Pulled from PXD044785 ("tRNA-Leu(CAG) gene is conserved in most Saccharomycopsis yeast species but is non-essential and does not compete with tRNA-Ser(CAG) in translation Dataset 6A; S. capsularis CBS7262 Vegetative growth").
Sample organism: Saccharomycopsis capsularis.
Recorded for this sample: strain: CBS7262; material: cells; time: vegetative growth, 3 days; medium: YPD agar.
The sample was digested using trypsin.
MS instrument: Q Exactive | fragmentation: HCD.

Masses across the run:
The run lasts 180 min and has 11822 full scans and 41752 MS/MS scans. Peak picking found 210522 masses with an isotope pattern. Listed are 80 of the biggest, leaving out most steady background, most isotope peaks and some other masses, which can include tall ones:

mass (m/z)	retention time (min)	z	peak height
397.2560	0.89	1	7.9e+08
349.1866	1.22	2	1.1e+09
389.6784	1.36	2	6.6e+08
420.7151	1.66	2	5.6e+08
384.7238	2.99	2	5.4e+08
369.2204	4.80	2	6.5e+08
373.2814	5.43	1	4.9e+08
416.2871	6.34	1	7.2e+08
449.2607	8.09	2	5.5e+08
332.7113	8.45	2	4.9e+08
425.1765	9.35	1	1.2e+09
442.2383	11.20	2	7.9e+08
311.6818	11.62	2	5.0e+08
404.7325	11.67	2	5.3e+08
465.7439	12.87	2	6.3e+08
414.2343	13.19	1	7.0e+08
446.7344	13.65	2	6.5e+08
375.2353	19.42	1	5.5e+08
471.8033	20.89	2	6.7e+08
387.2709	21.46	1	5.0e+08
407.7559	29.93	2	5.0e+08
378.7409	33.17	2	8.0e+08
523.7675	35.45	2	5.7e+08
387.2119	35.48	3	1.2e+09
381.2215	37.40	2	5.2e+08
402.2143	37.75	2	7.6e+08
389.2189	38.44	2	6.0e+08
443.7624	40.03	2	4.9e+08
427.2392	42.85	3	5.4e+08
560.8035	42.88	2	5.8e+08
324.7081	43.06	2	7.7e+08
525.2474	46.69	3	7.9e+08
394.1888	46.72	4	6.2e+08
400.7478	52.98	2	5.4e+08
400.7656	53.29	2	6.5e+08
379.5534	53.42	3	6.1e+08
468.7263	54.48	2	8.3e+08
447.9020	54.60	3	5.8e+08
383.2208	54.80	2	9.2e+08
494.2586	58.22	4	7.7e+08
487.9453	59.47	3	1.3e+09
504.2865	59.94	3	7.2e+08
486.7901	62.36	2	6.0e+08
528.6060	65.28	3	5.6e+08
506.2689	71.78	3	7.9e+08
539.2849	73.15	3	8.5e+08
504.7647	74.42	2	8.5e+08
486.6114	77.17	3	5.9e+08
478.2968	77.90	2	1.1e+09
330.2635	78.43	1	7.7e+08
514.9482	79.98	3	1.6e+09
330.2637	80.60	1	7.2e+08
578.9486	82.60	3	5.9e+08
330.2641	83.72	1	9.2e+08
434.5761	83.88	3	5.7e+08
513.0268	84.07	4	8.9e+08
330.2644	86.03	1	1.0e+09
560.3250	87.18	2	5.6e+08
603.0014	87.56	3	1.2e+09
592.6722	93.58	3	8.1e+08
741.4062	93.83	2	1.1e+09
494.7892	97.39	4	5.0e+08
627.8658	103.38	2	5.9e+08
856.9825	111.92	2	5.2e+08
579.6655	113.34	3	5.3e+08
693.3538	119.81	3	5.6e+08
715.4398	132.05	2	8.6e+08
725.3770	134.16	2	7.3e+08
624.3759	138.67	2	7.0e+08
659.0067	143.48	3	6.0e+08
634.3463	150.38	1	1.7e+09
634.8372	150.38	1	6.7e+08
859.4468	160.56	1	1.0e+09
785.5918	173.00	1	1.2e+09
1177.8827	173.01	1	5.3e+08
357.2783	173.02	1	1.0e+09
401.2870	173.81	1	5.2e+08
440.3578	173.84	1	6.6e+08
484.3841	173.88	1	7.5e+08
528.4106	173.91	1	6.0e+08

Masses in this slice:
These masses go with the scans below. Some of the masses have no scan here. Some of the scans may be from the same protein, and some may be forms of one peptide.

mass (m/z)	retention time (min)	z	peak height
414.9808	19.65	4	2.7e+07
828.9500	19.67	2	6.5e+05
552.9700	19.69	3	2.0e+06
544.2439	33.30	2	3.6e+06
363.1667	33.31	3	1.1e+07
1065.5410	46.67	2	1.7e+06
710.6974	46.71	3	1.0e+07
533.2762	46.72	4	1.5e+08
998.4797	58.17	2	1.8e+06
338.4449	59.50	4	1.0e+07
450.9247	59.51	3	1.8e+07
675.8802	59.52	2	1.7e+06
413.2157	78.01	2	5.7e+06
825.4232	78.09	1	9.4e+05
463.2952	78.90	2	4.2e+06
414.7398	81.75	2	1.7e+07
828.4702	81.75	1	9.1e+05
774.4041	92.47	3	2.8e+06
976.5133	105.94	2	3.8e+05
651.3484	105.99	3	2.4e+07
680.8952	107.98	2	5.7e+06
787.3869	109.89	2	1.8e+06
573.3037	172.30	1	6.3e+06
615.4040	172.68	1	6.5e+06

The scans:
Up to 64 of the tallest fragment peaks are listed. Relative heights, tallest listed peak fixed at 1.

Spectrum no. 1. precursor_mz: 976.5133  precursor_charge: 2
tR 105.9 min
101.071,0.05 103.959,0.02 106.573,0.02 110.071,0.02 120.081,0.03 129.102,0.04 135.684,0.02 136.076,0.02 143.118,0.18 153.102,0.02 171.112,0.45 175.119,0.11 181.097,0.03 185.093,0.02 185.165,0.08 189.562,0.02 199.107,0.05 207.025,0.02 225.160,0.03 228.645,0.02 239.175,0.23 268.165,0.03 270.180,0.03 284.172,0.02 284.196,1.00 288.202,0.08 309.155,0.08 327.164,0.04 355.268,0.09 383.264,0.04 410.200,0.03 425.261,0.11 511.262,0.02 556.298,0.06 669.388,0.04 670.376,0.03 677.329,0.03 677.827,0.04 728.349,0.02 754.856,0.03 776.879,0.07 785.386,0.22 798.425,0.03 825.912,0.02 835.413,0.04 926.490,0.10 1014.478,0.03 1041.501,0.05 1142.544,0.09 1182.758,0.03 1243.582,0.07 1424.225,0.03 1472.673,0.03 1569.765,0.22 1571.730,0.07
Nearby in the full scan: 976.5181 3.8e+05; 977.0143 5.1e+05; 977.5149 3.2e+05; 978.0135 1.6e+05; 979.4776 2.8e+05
Fragment ions:
m/z 175.119: y1+ +R
m/z 288.202: y2+ +I
m/z 425.261: y3+ +H
m/z 556.298: y4+ +M
m/z 669.388: y5+ +L
m/z 798.425: y6+ +E
m/z 926.490: y7+ +Q
m/z 1569.765: y13+
m/z 785.386: y13++
m/z 171.112: b2+ +GL
m/z 284.196: b3+ +L
m/z 383.264: b4+ +V
m/z 677.329: y11-H2O++
m/z 677.827: y11-NH3++
m/z 728.349: y12-NH3++
m/z 776.879: y13-NH3++
m/z 825.912: y14-H2O++
m/z 153.102: b2-H2O+
m/z 143.118: a2+
m/z 355.268: a4+
m/z 181.097: PT-H2O internal
m/z 199.107: PT internal
m/z 309.155: PTQ-H2O internal
m/z 327.164: PTQ internal
m/z 101.071: immonium Q
m/z 110.071: immonium H
Leading candidate: GLLVPTQTTDQELMHIR 99%

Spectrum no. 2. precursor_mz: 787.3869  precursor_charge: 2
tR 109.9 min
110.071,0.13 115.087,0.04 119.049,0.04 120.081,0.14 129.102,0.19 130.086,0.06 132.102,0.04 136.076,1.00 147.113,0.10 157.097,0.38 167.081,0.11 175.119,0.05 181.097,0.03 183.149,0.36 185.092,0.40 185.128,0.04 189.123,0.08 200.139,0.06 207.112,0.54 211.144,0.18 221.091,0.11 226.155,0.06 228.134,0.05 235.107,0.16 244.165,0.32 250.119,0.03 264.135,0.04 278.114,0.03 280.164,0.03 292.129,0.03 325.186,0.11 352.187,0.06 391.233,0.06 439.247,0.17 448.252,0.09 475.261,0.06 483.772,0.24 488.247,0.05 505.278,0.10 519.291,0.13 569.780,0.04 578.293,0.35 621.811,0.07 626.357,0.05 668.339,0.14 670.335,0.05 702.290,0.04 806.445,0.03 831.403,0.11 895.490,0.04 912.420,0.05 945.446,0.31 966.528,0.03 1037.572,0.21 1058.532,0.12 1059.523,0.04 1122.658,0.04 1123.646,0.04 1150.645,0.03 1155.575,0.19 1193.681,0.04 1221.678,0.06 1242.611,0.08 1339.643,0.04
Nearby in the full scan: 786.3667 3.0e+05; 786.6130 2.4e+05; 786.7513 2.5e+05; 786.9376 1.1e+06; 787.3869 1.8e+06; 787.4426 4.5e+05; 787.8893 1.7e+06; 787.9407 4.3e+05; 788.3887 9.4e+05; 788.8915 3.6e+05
Fragment ions: nothing assigned
Leading candidate: none found

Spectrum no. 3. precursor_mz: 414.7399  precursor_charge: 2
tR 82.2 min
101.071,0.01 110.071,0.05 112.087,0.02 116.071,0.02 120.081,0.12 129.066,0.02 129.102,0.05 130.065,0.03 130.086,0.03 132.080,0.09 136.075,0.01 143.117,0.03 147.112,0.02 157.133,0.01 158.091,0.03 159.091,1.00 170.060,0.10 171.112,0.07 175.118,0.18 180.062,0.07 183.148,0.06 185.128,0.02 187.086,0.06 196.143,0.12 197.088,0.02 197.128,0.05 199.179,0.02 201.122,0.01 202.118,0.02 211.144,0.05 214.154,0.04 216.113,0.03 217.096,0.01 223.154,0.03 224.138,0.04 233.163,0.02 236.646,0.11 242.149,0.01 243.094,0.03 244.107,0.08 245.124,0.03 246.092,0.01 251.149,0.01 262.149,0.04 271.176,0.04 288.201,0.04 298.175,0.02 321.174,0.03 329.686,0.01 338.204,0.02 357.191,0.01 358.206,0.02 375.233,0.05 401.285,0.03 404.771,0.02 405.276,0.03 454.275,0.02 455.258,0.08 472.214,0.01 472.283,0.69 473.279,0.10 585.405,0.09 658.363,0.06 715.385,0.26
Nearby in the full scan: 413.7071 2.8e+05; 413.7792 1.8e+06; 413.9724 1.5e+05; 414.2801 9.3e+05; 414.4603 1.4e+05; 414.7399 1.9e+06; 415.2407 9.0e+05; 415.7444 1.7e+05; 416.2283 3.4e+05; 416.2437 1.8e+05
Fragment ions:
m/z 175.118: y1+ +R
m/z 262.149: y2+ +S
m/z 375.233: y3+ +L
m/z 472.283: y4+ +P
m/z 236.646: y4++
m/z 658.363: y5+ +W
m/z 329.686: y5++
m/z 715.385: y6+ +G
m/z 171.112: b2+ +IG
m/z 357.191: b3+ +W
m/z 158.091: y1-NH3+
m/z 245.124: y2-NH3+
m/z 358.206: y3-NH3+
m/z 454.275: y4-H2O+
m/z 455.258: y4-NH3+
m/z 321.174: y5-NH3++
m/z 143.117: a2+
m/z 183.148: PL-CO internal
m/z 201.122: LS internal
m/z 211.144: PL internal
m/z 216.113: GW-CO internal
m/z 244.107: GW internal
m/z 298.175: PLS internal
m/z 112.087: immonium R-NH3
m/z 159.091: immonium W
Leading candidate: IGWPLSR 99%

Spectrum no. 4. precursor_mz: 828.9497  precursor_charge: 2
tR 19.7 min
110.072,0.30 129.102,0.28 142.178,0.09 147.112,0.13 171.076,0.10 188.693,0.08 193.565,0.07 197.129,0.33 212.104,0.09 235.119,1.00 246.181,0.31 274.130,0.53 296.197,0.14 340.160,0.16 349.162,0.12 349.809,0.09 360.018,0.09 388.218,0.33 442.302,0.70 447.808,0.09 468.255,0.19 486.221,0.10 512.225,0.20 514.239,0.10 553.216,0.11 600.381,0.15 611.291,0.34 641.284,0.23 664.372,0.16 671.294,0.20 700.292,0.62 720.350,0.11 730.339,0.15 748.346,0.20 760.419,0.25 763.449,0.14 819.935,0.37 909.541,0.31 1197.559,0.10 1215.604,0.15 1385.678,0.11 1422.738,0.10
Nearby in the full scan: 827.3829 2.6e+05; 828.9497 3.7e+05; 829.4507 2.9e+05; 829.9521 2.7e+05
Fragment ions:
m/z 147.112: y1+ +K
m/z 246.181: y2+ +V
m/z 442.302: y4+ +PV
m/z 909.541: y8+
m/z 760.419: y14++
m/z 235.119: b2+ +HP
m/z 349.162: b4+ +GG
m/z 486.221: b5+ +H
m/z 748.346: b7+ +YV
m/z 1215.604: b11+
m/z 129.102: y1-H2O+
m/z 274.130: b3-H2O+
m/z 730.339: b7-H2O+
m/z 819.935: prec-H2O++
m/z 197.129: VP internal
m/z 212.104: PN internal
m/z 296.197: PVV internal
m/z 340.160: PNQ internal
m/z 468.255: PNQK internal
m/z 512.225: PGGHY internal
m/z 611.291: PGGHYV internal
m/z 664.372: PNQKPV internal
m/z 110.072: immonium H
Leading candidate: HPGGHYVPNQKPVVK 99%

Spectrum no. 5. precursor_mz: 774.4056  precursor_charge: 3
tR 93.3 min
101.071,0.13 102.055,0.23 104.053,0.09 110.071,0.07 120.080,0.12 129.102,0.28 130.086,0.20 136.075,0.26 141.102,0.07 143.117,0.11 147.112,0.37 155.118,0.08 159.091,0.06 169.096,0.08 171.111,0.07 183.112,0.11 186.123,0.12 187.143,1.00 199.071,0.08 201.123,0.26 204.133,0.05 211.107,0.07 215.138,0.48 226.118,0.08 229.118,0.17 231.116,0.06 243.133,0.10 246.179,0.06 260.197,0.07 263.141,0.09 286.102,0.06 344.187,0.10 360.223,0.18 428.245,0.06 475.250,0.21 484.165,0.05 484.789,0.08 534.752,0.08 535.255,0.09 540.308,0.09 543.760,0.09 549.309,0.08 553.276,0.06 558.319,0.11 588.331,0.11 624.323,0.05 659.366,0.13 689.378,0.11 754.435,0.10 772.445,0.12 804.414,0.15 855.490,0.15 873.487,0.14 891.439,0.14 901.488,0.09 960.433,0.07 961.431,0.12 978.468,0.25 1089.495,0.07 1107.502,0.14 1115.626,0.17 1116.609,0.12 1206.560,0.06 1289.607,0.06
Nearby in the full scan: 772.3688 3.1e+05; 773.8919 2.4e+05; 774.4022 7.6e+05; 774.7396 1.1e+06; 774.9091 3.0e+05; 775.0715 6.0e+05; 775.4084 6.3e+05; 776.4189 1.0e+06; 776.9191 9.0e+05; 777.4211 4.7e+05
Fragment ions:
m/z 147.112: y1+ +K
m/z 246.179: y2+ +V
m/z 360.223: y3+ +N
m/z 475.250: y4+ +D
m/z 588.331: y5+ +I
m/z 689.378: y6+ +T
m/z 804.414: y7+ +D
m/z 891.439: y8+ +S
m/z 978.468: y9+ +S
m/z 1107.502: y10+ +E
m/z 1206.560: y11+ +V
m/z 215.138: b2+ +TL
m/z 558.319: b5+ +TGK(+57.02)
m/z 659.366: b6+ +T
m/z 772.445: b7+ +I
m/z 873.487: b8+ +T
m/z 1115.626: b10+ +LE
m/z 129.102: y1-H2O+
m/z 130.086: y1-NH3+
m/z 961.431: y9-NH3+
m/z 1089.495: y10-H2O+
m/z 540.308: b5-H2O+
m/z 754.435: b7-H2O+
m/z 855.490: b8-H2O+
m/z 428.245: b8-H2O++
m/z 484.789: b9-H2O++
m/z 549.309: b10-H2O++
m/z 187.143: a2+
m/z 201.123: EV-CO internal
m/z 211.107: EV-H2O internal
m/z 229.118: EV internal
m/z 243.133: LE internal
m/z 102.055: immonium E
Leading candidate: TLTGK(+57.02)TITLEVESSDTIDNVK 70%; else another sequence or form 30%

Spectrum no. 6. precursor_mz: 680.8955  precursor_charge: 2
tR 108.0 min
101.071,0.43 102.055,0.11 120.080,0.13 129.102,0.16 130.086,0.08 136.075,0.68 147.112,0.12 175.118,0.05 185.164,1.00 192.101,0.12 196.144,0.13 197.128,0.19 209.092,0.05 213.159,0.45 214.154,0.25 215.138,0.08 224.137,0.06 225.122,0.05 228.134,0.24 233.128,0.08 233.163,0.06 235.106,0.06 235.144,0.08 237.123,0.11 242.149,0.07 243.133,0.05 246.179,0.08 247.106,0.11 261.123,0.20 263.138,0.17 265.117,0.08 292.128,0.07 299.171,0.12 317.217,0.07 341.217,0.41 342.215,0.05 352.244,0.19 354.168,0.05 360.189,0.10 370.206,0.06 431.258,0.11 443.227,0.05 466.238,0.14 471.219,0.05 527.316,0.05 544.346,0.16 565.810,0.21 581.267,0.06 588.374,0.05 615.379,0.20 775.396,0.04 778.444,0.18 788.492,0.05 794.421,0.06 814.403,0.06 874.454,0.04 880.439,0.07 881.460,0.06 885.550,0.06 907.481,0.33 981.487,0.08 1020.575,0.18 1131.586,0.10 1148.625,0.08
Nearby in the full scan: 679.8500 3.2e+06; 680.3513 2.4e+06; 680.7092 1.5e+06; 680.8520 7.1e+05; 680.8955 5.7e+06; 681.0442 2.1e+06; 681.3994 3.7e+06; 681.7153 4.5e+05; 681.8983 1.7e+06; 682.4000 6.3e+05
Fragment ions:
m/z 147.112: y1+ +K
m/z 246.179: y2+ +V
m/z 317.217: y3+ +A
m/z 431.258: y4+ +N
m/z 544.346: y5+ +L
m/z 615.379: y6+ +A
m/z 778.444: y7+ +Y
m/z 907.481: y8+ +E
m/z 1020.575: y9+ +I
m/z 1148.625: y10+ +Q
m/z 213.159: b2+ +LV
m/z 341.217: b3+ +Q
m/z 129.102: y1-H2O+
m/z 130.086: y1-NH3+
m/z 527.316: y5-NH3+
m/z 1131.586: y10-NH3+
m/z 565.810: y10-H2O++
m/z 185.164: a2+
m/z 214.154: QI-CO internal
m/z 215.138: IE-CO internal
m/z 225.122: IE-H2O internal
m/z 228.134: VQ internal
m/z 235.106: YA internal
m/z 242.149: QI internal
m/z 243.133: IE internal
m/z 299.171: ALN internal
m/z 370.206: ALNA internal
m/z 101.071: immonium Q
m/z 102.055: immonium E
m/z 136.075: immonium Y
Leading candidate: LVQIEYALNAVK 99%

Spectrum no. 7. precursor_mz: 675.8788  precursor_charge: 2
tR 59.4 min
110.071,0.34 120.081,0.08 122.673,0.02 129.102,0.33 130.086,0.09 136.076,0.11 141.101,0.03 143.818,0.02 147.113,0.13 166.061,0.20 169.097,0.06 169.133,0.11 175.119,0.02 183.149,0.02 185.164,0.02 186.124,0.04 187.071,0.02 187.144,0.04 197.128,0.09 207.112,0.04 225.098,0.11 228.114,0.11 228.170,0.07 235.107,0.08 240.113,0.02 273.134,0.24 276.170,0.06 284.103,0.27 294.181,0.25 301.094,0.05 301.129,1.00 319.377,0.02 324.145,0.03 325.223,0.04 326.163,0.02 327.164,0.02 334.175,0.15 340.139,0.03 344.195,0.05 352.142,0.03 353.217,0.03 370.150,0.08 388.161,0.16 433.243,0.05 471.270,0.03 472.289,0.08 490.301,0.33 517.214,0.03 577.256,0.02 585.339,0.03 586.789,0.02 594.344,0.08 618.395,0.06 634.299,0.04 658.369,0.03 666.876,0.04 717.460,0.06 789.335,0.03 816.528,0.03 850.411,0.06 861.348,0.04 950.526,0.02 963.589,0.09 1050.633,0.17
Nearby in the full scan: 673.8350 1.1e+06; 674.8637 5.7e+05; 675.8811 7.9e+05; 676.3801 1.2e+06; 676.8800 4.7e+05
Fragment ions:
m/z 147.113: y1+ +K
m/z 294.181: y2+ +F
m/z 490.301: y4+ +PV
m/z 618.395: y5+ +K
m/z 717.460: y6+ +V
m/z 816.528: y7+ +V
m/z 963.589: y8+ +F
m/z 1050.633: y9+ +S
m/z 594.344: y10++ +H
m/z 301.129: b2+ +YH
m/z 388.161: b3+ +S
m/z 634.299: b5+ +FV
m/z 129.102: y1-H2O+
m/z 130.086: y1-NH3+
m/z 276.170: y2-H2O+
m/z 472.289: y4-H2O+
m/z 585.339: y10-H2O++
m/z 370.150: b3-H2O+
m/z 517.214: b4-H2O+
m/z 273.134: a2+
m/z 666.876: prec-H2O++
m/z 169.133: PV-CO internal
m/z 197.128: PV internal
m/z 207.112: SF-CO internal
m/z 225.098: HS internal
m/z 228.170: VK internal
m/z 235.107: SF internal
m/z 325.223: VKP internal
m/z 334.175: SFV internal
m/z 344.195: PVF internal
m/z 433.243: SFVV internal
m/z 110.071: immonium H
m/z 120.081: immonium F
m/z 136.076: immonium Y
Leading candidate: YHSFVVKPVFK 99%

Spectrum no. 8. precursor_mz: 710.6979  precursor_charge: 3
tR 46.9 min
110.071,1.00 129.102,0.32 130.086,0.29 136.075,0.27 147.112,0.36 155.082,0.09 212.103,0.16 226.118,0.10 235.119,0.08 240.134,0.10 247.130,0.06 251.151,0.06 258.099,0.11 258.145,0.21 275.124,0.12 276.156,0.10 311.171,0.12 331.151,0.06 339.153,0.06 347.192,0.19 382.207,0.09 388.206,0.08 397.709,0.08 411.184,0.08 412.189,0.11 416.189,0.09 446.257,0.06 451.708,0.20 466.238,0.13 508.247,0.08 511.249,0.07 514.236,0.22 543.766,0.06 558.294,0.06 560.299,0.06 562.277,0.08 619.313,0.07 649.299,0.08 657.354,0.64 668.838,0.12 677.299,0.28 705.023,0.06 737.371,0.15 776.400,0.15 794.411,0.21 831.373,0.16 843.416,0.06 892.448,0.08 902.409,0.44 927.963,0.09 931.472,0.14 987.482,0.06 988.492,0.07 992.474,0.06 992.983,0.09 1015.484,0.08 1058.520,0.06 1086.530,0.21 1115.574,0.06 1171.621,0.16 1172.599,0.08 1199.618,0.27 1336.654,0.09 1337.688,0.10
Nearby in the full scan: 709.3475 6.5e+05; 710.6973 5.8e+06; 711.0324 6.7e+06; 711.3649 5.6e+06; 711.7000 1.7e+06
Fragment ions:
m/z 147.112: y1+ +K
m/z 276.156: y2+ +E
m/z 347.192: y3+ +A
m/z 446.257: y4+ +V
m/z 560.299: y5+ +N
m/z 657.354: y6+ +P
m/z 794.411: y7+ +H
m/z 397.709: y7++
m/z 931.472: y8+ +H
m/z 466.238: y8++
m/z 1115.574: y10+ +AI
m/z 558.294: y10++
m/z 987.482: y18++
m/z 514.236: b4+
m/z 677.299: b5+ +Y
m/z 339.153: b5++
m/z 831.373: b7+ +PG
m/z 416.189: b7++
m/z 902.409: b8+ +A
m/z 451.708: b8++
m/z 1015.484: b9+ +I
m/z 508.247: b9++
m/z 1086.530: b10+ +A
m/z 543.766: b10++
m/z 1199.618: b11+ +I
m/z 1336.654: b12+ +H
m/z 668.838: b12++
m/z 737.371: b13++ +H
m/z 892.448: b16++ +PNV
m/z 927.963: b17++ +A
m/z 992.474: b18++ +E
m/z 129.102: y1-H2O+
m/z 130.086: y1-NH3+
m/z 258.145: y2-H2O+
m/z 776.400: y7-H2O+
m/z 649.299: a5+
m/z 1171.621: a11+
m/z 705.023: prec-NH3+++
m/z 155.082: PG internal
m/z 212.103: PN internal
m/z 226.118: PGA internal
m/z 235.119: HP internal
m/z 247.130: HH-CO internal
m/z 251.151: IH internal
m/z 275.124: HH internal
m/z 311.171: PNV internal
m/z 382.207: PNVA internal
m/z 388.206: IHH internal
m/z 511.249: PNVAE internal
m/z 110.071: immonium H
m/z 136.075: immonium Y
m/z 992.983: b18++ isotope
Leading candidate: RDQNYPGAIAIHHPNVAEK 99%

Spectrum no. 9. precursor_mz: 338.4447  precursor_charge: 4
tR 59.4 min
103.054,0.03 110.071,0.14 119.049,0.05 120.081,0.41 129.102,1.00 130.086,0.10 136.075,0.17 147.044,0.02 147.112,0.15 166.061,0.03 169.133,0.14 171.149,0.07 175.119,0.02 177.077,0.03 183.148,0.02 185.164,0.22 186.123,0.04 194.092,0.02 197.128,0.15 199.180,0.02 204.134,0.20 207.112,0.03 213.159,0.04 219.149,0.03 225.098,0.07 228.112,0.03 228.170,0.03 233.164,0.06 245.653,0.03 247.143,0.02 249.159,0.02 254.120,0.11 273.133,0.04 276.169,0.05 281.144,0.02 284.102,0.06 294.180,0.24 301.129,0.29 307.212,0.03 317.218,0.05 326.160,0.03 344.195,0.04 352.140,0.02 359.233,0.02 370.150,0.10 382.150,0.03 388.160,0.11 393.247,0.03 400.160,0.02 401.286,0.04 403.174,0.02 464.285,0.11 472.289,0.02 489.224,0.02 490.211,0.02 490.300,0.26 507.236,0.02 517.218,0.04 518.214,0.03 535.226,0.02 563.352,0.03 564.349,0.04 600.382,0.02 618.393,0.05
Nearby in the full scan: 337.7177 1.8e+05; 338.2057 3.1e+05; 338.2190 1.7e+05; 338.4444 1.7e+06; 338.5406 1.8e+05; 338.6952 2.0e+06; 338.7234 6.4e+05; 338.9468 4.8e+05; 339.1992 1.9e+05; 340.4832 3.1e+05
Same neutral mass as scan 7, at another charge and at about the same time. Shared peaks include that scan's b2+, b3+, y1+, y2+, y4+ and y5+.
Fragment ions:
m/z 147.112: y1+ +K
m/z 294.180: y2+ +F
m/z 393.247: y3+ +V
m/z 197.128: y3++
m/z 490.300: y4+ +P
m/z 245.653: y4++
m/z 618.393: y5+ +K
m/z 359.233: y6++ +V
m/z 301.129: b2+ +YH
m/z 388.160: b3+ +S
m/z 535.226: b4+ +F
m/z 129.102: y1-H2O+
m/z 130.086: y1-NH3+
m/z 276.169: y2-H2O+
m/z 472.289: y4-H2O+
m/z 370.150: b3-H2O+
m/z 517.218: b4-H2O+
m/z 273.133: a2+
m/z 507.236: a4+
m/z 219.149: FV-CO internal
m/z 225.098: HS internal
m/z 228.170: VK internal
m/z 247.143: FV internal
m/z 344.195: PVF internal
m/z 110.071: immonium H
m/z 120.081: immonium F
m/z 136.075: immonium Y
Leading candidate: YHSFVVKPVFK 99%

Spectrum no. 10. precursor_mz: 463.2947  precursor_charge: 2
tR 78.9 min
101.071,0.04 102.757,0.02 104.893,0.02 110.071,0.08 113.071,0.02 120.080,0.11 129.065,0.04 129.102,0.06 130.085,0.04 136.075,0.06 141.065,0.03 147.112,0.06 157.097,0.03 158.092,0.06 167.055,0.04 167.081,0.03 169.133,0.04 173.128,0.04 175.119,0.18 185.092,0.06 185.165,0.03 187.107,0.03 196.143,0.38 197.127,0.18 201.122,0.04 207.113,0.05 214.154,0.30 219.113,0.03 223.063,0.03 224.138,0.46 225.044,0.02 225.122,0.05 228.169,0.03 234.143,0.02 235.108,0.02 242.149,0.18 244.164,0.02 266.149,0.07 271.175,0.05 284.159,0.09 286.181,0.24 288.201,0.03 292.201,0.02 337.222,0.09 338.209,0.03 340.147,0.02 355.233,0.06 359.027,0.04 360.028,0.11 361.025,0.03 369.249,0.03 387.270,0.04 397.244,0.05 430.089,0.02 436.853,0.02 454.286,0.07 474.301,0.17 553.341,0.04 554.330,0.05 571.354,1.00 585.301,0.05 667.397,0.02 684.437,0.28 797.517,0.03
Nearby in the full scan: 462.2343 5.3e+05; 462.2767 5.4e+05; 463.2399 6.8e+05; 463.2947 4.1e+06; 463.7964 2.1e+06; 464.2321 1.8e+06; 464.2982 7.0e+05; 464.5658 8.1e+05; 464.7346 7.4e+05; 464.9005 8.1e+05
Fragment ions:
m/z 175.119: y1+ +R
m/z 288.201: y2+ +I
m/z 387.270: y3+ +V
m/z 474.301: y4+ +S
m/z 571.354: y5+ +P
m/z 286.181: y5++
m/z 684.437: y6+ +I
m/z 797.517: y7+ +L
m/z 242.149: b2+ +QL
m/z 355.233: b3+ +I
m/z 158.092: y1-NH3+
m/z 271.175: y2-NH3+
m/z 553.341: y5-H2O+
m/z 554.330: y5-NH3+
m/z 224.138: b2-H2O+
m/z 225.122: b2-NH3+
m/z 337.222: b3-H2O+
m/z 338.209: b3-NH3+
m/z 101.071: a1+
m/z 214.154: a2+
m/z 454.286: prec-H2O++
m/z 157.097: PS-CO internal
m/z 167.081: PS-H2O internal
m/z 185.092: PS internal
m/z 187.107: SV internal
m/z 266.149: PSV-H2O internal
m/z 284.159: PSV internal
m/z 397.244: IPSV internal
Leading candidate: QLIPSVIR 99%

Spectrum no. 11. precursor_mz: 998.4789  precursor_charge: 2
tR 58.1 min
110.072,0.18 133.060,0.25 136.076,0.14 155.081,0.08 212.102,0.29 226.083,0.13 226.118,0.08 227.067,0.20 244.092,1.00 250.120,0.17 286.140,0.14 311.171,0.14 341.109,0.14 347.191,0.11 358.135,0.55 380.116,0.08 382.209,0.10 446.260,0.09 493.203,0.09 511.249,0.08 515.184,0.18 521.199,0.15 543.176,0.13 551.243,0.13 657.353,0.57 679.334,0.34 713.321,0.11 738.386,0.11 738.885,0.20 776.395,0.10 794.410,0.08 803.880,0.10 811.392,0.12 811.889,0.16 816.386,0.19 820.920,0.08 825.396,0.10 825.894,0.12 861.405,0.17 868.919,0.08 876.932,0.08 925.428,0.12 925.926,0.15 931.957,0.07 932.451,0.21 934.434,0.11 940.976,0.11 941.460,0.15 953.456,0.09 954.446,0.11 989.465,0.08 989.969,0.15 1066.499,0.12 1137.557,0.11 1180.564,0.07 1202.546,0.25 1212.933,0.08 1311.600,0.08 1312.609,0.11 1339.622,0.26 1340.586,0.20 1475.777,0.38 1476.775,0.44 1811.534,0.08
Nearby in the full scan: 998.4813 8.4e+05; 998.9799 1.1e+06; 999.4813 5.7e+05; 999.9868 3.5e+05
Fragment ions: nothing assigned
Leading candidate: no reliable match

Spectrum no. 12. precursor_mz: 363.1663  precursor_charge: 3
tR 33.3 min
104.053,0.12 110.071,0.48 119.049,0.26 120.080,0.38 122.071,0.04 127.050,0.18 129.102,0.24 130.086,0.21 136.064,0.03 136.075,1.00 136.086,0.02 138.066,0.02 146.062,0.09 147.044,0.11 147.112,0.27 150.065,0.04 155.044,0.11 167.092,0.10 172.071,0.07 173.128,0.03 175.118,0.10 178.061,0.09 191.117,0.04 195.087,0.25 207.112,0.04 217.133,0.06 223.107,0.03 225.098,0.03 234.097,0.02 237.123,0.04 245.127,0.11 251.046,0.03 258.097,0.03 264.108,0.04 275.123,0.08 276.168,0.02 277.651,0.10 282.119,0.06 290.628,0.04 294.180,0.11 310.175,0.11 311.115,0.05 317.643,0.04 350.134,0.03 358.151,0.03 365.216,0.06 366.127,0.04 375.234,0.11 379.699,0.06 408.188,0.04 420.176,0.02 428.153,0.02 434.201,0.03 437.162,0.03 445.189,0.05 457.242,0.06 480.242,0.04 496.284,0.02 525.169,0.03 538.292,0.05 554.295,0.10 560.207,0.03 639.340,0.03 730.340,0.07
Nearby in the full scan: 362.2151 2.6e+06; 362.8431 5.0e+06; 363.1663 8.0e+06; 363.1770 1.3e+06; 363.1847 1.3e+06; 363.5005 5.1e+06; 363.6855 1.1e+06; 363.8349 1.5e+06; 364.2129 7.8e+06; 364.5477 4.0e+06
Fragment ions:
m/z 147.112: y1+ +K
m/z 294.180: y2+ +F
m/z 365.216: y3+ +A
m/z 480.242: y4+ +D
m/z 730.340: y6+ +SY
m/z 434.201: y7++ +H
m/z 358.151: b3+ +YGH
m/z 129.102: y1-H2O+
m/z 130.086: y1-NH3+
m/z 276.168: y2-H2O+
m/z 167.092: GH-CO internal
m/z 195.087: GH internal
m/z 225.098: HS internal
m/z 264.108: GHS-H2O internal
m/z 282.119: GHS internal
m/z 350.134: YDA internal
m/z 366.127: SYD internal
m/z 437.162: SYDA internal
m/z 110.071: immonium H
m/z 120.080: immonium F
m/z 136.075: immonium Y
Leading candidate: YGHSYDAFK 99%

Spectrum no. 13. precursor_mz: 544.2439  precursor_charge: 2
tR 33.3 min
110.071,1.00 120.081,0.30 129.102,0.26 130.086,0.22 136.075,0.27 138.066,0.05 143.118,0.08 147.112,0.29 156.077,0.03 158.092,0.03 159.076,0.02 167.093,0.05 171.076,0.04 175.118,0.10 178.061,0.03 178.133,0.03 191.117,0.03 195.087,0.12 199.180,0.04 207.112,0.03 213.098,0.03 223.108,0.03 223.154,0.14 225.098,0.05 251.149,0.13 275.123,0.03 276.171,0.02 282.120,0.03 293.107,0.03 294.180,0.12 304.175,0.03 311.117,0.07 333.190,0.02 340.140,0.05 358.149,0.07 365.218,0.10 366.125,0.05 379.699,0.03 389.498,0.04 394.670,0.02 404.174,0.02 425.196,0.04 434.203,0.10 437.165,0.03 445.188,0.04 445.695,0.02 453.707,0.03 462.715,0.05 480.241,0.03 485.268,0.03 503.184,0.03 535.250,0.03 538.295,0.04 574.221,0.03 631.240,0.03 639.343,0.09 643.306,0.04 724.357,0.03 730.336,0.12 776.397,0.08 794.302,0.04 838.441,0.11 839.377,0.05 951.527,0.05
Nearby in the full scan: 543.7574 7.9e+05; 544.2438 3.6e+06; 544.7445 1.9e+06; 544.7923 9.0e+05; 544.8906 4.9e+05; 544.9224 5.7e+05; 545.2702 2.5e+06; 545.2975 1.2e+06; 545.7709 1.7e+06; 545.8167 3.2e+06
The same neutral mass as scan 12, at another charge and at about the same time. Recurring here: that scan's b3+, y1+, y2+, y3+, y4+, y6+ and y7++.
Fragment ions:
m/z 147.112: y1+ +K
m/z 294.180: y2+ +F
m/z 365.218: y3+ +A
m/z 480.241: y4+ +D
m/z 643.306: y5+ +Y
m/z 730.336: y6+ +S
m/z 434.203: y7++ +H
m/z 462.715: y8++ +G
m/z 358.149: b3+ +YGH
m/z 445.188: b4+ +S
m/z 794.302: b7+ +YDA
m/z 129.102: y1-H2O+
m/z 130.086: y1-NH3+
m/z 276.171: y2-H2O+
m/z 425.196: y7-H2O++
m/z 453.707: y8-H2O++
m/z 340.140: b3-H2O+
m/z 535.250: prec-H2O++
m/z 167.093: GH-CO internal
m/z 195.087: GH internal
m/z 225.098: HS internal
m/z 282.120: GHS internal
m/z 366.125: SYD internal
m/z 437.165: SYDA internal
m/z 503.184: HSYD internal
m/z 110.071: immonium H
m/z 120.081: immonium F
m/z 136.075: immonium Y
Leading candidate: YGHSYDAFK 99%

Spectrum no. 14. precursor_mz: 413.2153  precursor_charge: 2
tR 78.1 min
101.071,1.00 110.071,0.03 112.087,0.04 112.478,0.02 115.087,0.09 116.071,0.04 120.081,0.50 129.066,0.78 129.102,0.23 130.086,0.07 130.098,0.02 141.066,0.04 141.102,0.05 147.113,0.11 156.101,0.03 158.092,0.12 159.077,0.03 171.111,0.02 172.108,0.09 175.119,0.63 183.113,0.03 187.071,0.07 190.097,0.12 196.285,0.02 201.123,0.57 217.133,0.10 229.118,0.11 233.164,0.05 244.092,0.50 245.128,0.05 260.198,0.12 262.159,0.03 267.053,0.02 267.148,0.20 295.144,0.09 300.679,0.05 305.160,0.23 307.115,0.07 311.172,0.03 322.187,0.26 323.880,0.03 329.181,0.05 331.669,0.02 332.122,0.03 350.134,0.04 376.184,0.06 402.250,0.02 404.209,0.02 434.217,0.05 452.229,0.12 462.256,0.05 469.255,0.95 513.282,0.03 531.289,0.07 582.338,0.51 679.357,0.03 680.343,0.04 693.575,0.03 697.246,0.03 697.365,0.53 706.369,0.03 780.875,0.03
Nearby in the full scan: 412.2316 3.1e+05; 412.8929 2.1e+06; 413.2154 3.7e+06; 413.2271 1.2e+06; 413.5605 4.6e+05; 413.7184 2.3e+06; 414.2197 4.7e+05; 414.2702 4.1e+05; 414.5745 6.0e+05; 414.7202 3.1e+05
Fragment ions:
m/z 175.119: y1+ +R
m/z 322.187: y2+ +F
m/z 469.255: y3+ +F
m/z 582.338: y4+ +I
m/z 697.365: y5+ +D
m/z 129.066: b2+ +GA
m/z 244.092: b3+ +D
m/z 158.092: y1-NH3+
m/z 305.160: y2-NH3+
m/z 452.229: y3-NH3+
m/z 679.357: y5-H2O+
m/z 680.343: y5-NH3+
m/z 101.071: a2+
m/z 404.209: prec-H2O++
m/z 159.077: AD-CO internal
m/z 187.071: AD internal
m/z 201.123: DI-CO internal
m/z 229.118: DI internal
m/z 267.148: FF-CO internal
m/z 295.144: FF internal
m/z 376.184: DIF internal
m/z 112.087: immonium R-NH3
m/z 120.081: immonium F
Leading candidate: GADIFFR 85%; else another sequence or form 15%

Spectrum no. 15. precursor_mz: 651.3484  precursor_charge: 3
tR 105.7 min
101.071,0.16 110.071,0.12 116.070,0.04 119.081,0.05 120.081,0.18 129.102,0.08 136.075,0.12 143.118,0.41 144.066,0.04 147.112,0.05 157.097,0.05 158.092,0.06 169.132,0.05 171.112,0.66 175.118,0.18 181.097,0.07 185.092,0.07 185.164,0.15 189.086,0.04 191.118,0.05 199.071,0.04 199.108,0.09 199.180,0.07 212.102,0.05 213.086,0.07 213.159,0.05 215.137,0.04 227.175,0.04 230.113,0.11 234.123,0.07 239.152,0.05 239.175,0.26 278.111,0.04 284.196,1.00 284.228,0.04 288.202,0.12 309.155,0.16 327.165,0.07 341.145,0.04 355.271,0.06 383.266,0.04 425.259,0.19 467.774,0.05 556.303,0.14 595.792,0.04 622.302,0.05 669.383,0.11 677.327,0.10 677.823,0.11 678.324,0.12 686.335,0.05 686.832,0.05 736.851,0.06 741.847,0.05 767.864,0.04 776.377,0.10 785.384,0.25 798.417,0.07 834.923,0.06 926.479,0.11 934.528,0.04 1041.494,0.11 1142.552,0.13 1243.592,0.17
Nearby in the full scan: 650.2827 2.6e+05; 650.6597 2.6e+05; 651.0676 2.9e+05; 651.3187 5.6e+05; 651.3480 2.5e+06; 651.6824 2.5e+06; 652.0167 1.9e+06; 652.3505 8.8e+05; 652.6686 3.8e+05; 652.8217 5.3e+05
The same neutral mass as scan 1, in a different charge state and at about the same time. Shared peaks include scan 1's y1+, y2+, y3+, y4+, y5+, y6+, y7+ and y13++.
Fragment ions:
m/z 175.118: y1+ +R
m/z 288.202: y2+ +I
m/z 425.259: y3+ +H
m/z 556.303: y4+ +M
m/z 669.383: y5+ +L
m/z 798.417: y6+ +E
m/z 926.479: y7+ +Q
m/z 1041.494: y8+ +D
m/z 1142.552: y9+ +T
m/z 1243.592: y10+ +T
m/z 622.302: y10++
m/z 686.335: y11++ +Q
m/z 736.851: y12++ +T
m/z 785.384: y13++ +P
m/z 834.923: y14++ +V
m/z 171.112: b2+ +GL
m/z 284.196: b3+ +L
m/z 383.266: b4+ +V
m/z 158.092: y1-NH3+
m/z 677.327: y11-H2O++
m/z 677.823: y11-NH3++
m/z 776.377: y13-H2O++
m/z 143.118: a2+
m/z 355.271: a4+
m/z 181.097: PT-H2O internal
m/z 185.164: LV-CO internal
m/z 199.108: PT internal
m/z 199.180: LL-CO internal
m/z 212.102: TQ-H2O internal
m/z 213.159: LV internal
m/z 227.175: LL internal
m/z 230.113: TQ internal
m/z 309.155: PTQ-H2O internal
m/z 327.165: PTQ internal
m/z 101.071: immonium Q
m/z 110.071: immonium H
m/z 678.324: y11-NH3++ isotope
m/z 686.832: y11++ isotope
Leading candidate: GLLVPTQTTDQELMHIR 99%

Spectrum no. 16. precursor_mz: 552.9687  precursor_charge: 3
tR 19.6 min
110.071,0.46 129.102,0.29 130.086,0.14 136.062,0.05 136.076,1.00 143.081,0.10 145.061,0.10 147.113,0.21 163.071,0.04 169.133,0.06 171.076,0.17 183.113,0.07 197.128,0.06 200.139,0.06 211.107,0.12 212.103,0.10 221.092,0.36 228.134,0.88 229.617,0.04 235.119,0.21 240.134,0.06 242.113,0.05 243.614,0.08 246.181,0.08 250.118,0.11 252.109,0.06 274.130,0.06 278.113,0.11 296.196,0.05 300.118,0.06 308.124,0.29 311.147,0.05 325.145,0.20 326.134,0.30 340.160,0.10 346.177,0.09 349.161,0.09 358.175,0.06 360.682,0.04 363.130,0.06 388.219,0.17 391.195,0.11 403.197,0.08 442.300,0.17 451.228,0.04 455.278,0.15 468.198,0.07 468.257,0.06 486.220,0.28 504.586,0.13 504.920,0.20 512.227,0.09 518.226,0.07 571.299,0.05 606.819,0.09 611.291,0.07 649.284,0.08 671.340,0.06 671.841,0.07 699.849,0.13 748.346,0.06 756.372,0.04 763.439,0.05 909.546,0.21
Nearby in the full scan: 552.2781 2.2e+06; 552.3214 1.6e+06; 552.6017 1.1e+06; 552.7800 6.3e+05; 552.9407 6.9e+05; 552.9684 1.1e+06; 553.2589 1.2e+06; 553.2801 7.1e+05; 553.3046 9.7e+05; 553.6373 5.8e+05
Same neutral mass as scan 4, at another charge and at about the same time. The peaks in common include scan 4's b2+, b4+, b5+, b7+, y1+, y2+, y4+ and y8+.
Fragment ions:
m/z 147.113: y1+ +K
m/z 246.181: y2+ +V
m/z 442.300: y4+ +PV
m/z 909.546: y8+
m/z 455.278: y8++
m/z 235.119: b2+ +HP
m/z 349.161: b4+ +GG
m/z 486.220: b5+ +H
m/z 243.614: b5++
m/z 649.284: b6+ +Y
m/z 325.145: b6++
m/z 748.346: b7+ +V
m/z 129.102: y1-H2O+
m/z 130.086: y1-NH3+
m/z 274.130: b3-H2O+
m/z 212.103: PGG internal
m/z 252.109: GGH internal
m/z 296.196: PVV internal
m/z 340.160: PNQ internal
m/z 468.257: PNQK internal
m/z 512.227: PGGHY internal
m/z 611.291: PGGHYV internal
m/z 110.071: immonium H
m/z 136.076: immonium Y
Leading candidate: HPGGHYVPNQKPVVK 99%

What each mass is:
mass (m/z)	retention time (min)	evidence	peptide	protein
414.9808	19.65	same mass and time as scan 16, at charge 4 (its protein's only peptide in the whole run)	HPGGHYVPNQKPVVK	Serine hydrolase (A0AAV5QW65) (rests on one peptide)
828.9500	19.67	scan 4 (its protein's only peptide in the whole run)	HPGGHYVPNQKPVVK	Serine hydrolase (A0AAV5QW65) (rests on one peptide)
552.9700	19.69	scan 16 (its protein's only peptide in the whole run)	HPGGHYVPNQKPVVK	Serine hydrolase (A0AAV5QW65) (rests on one peptide)
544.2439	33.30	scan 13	YGHSYDAFK	Translation initiation factor eIF2 subunit alpha (A0AAV5QKV1)
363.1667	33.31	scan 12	YGHSYDAFK	Translation initiation factor eIF2 subunit alpha (A0AAV5QKV1)
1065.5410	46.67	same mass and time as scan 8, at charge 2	RDQNYPGAIAIHHPNVAEK	Protease 1 (P15636) of Achromobacter lyticus, a contaminant
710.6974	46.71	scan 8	RDQNYPGAIAIHHPNVAEK	Protease 1 (P15636) of Achromobacter lyticus, a contaminant
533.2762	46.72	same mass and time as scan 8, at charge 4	RDQNYPGAIAIHHPNVAEK	Protease 1 (P15636) of Achromobacter lyticus, a contaminant
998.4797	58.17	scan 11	unknown	-
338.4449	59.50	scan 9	YHSFVVKPVFK	Glycolipid transfer protein domain-containing protein (A0AAV5QNI5)
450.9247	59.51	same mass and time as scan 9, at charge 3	YHSFVVKPVFK	Glycolipid transfer protein domain-containing protein (A0AAV5QNI5)
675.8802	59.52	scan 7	YHSFVVKPVFK	Glycolipid transfer protein domain-containing protein (A0AAV5QNI5)
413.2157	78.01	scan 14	GADIFFR	Phenylalanine--tRNA ligase beta subunit (A0AAV5QHX1)
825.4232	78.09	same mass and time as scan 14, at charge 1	GADIFFR	Phenylalanine--tRNA ligase beta subunit (A0AAV5QHX1)
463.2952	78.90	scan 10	QLIPSVIR	New1 protein (A0AAV5QQ97)
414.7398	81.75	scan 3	IGWPLSR	Translation initiation factor eIF2 subunit alpha (A0AAV5QKV1)
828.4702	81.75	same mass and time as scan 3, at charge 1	IGWPLSR	Translation initiation factor eIF2 subunit alpha (A0AAV5QKV1)
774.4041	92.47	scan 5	TLTGK(+57.02)TITLEVESSDTIDNVK (uncertain)	Ubiquitin-ribosomal 40S subunit protein S31 fusion protein (A0AAV5QL33), if the peptide is right
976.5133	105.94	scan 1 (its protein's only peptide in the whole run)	GLLVPTQTTDQELMHIR	TIF6 (rests on one peptide)
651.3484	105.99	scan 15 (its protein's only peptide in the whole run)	GLLVPTQTTDQELMHIR	TIF6 (rests on one peptide)
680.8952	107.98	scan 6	LVQIEYALNAVK	Proteasome core particle subunit alpha 2 (A0AAV5QIS3)
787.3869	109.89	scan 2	unknown	-
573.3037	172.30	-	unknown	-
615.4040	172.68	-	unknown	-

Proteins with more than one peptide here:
- Scans 3, 12 and 13: 2 peptides of Translation initiation factor eIF2 subunit alpha (DASC09_025790, A0AAV5QKV1, Saccharomycopsis crataegensis). These scans cover residues 130-136 and 138-146 of its 306 residues.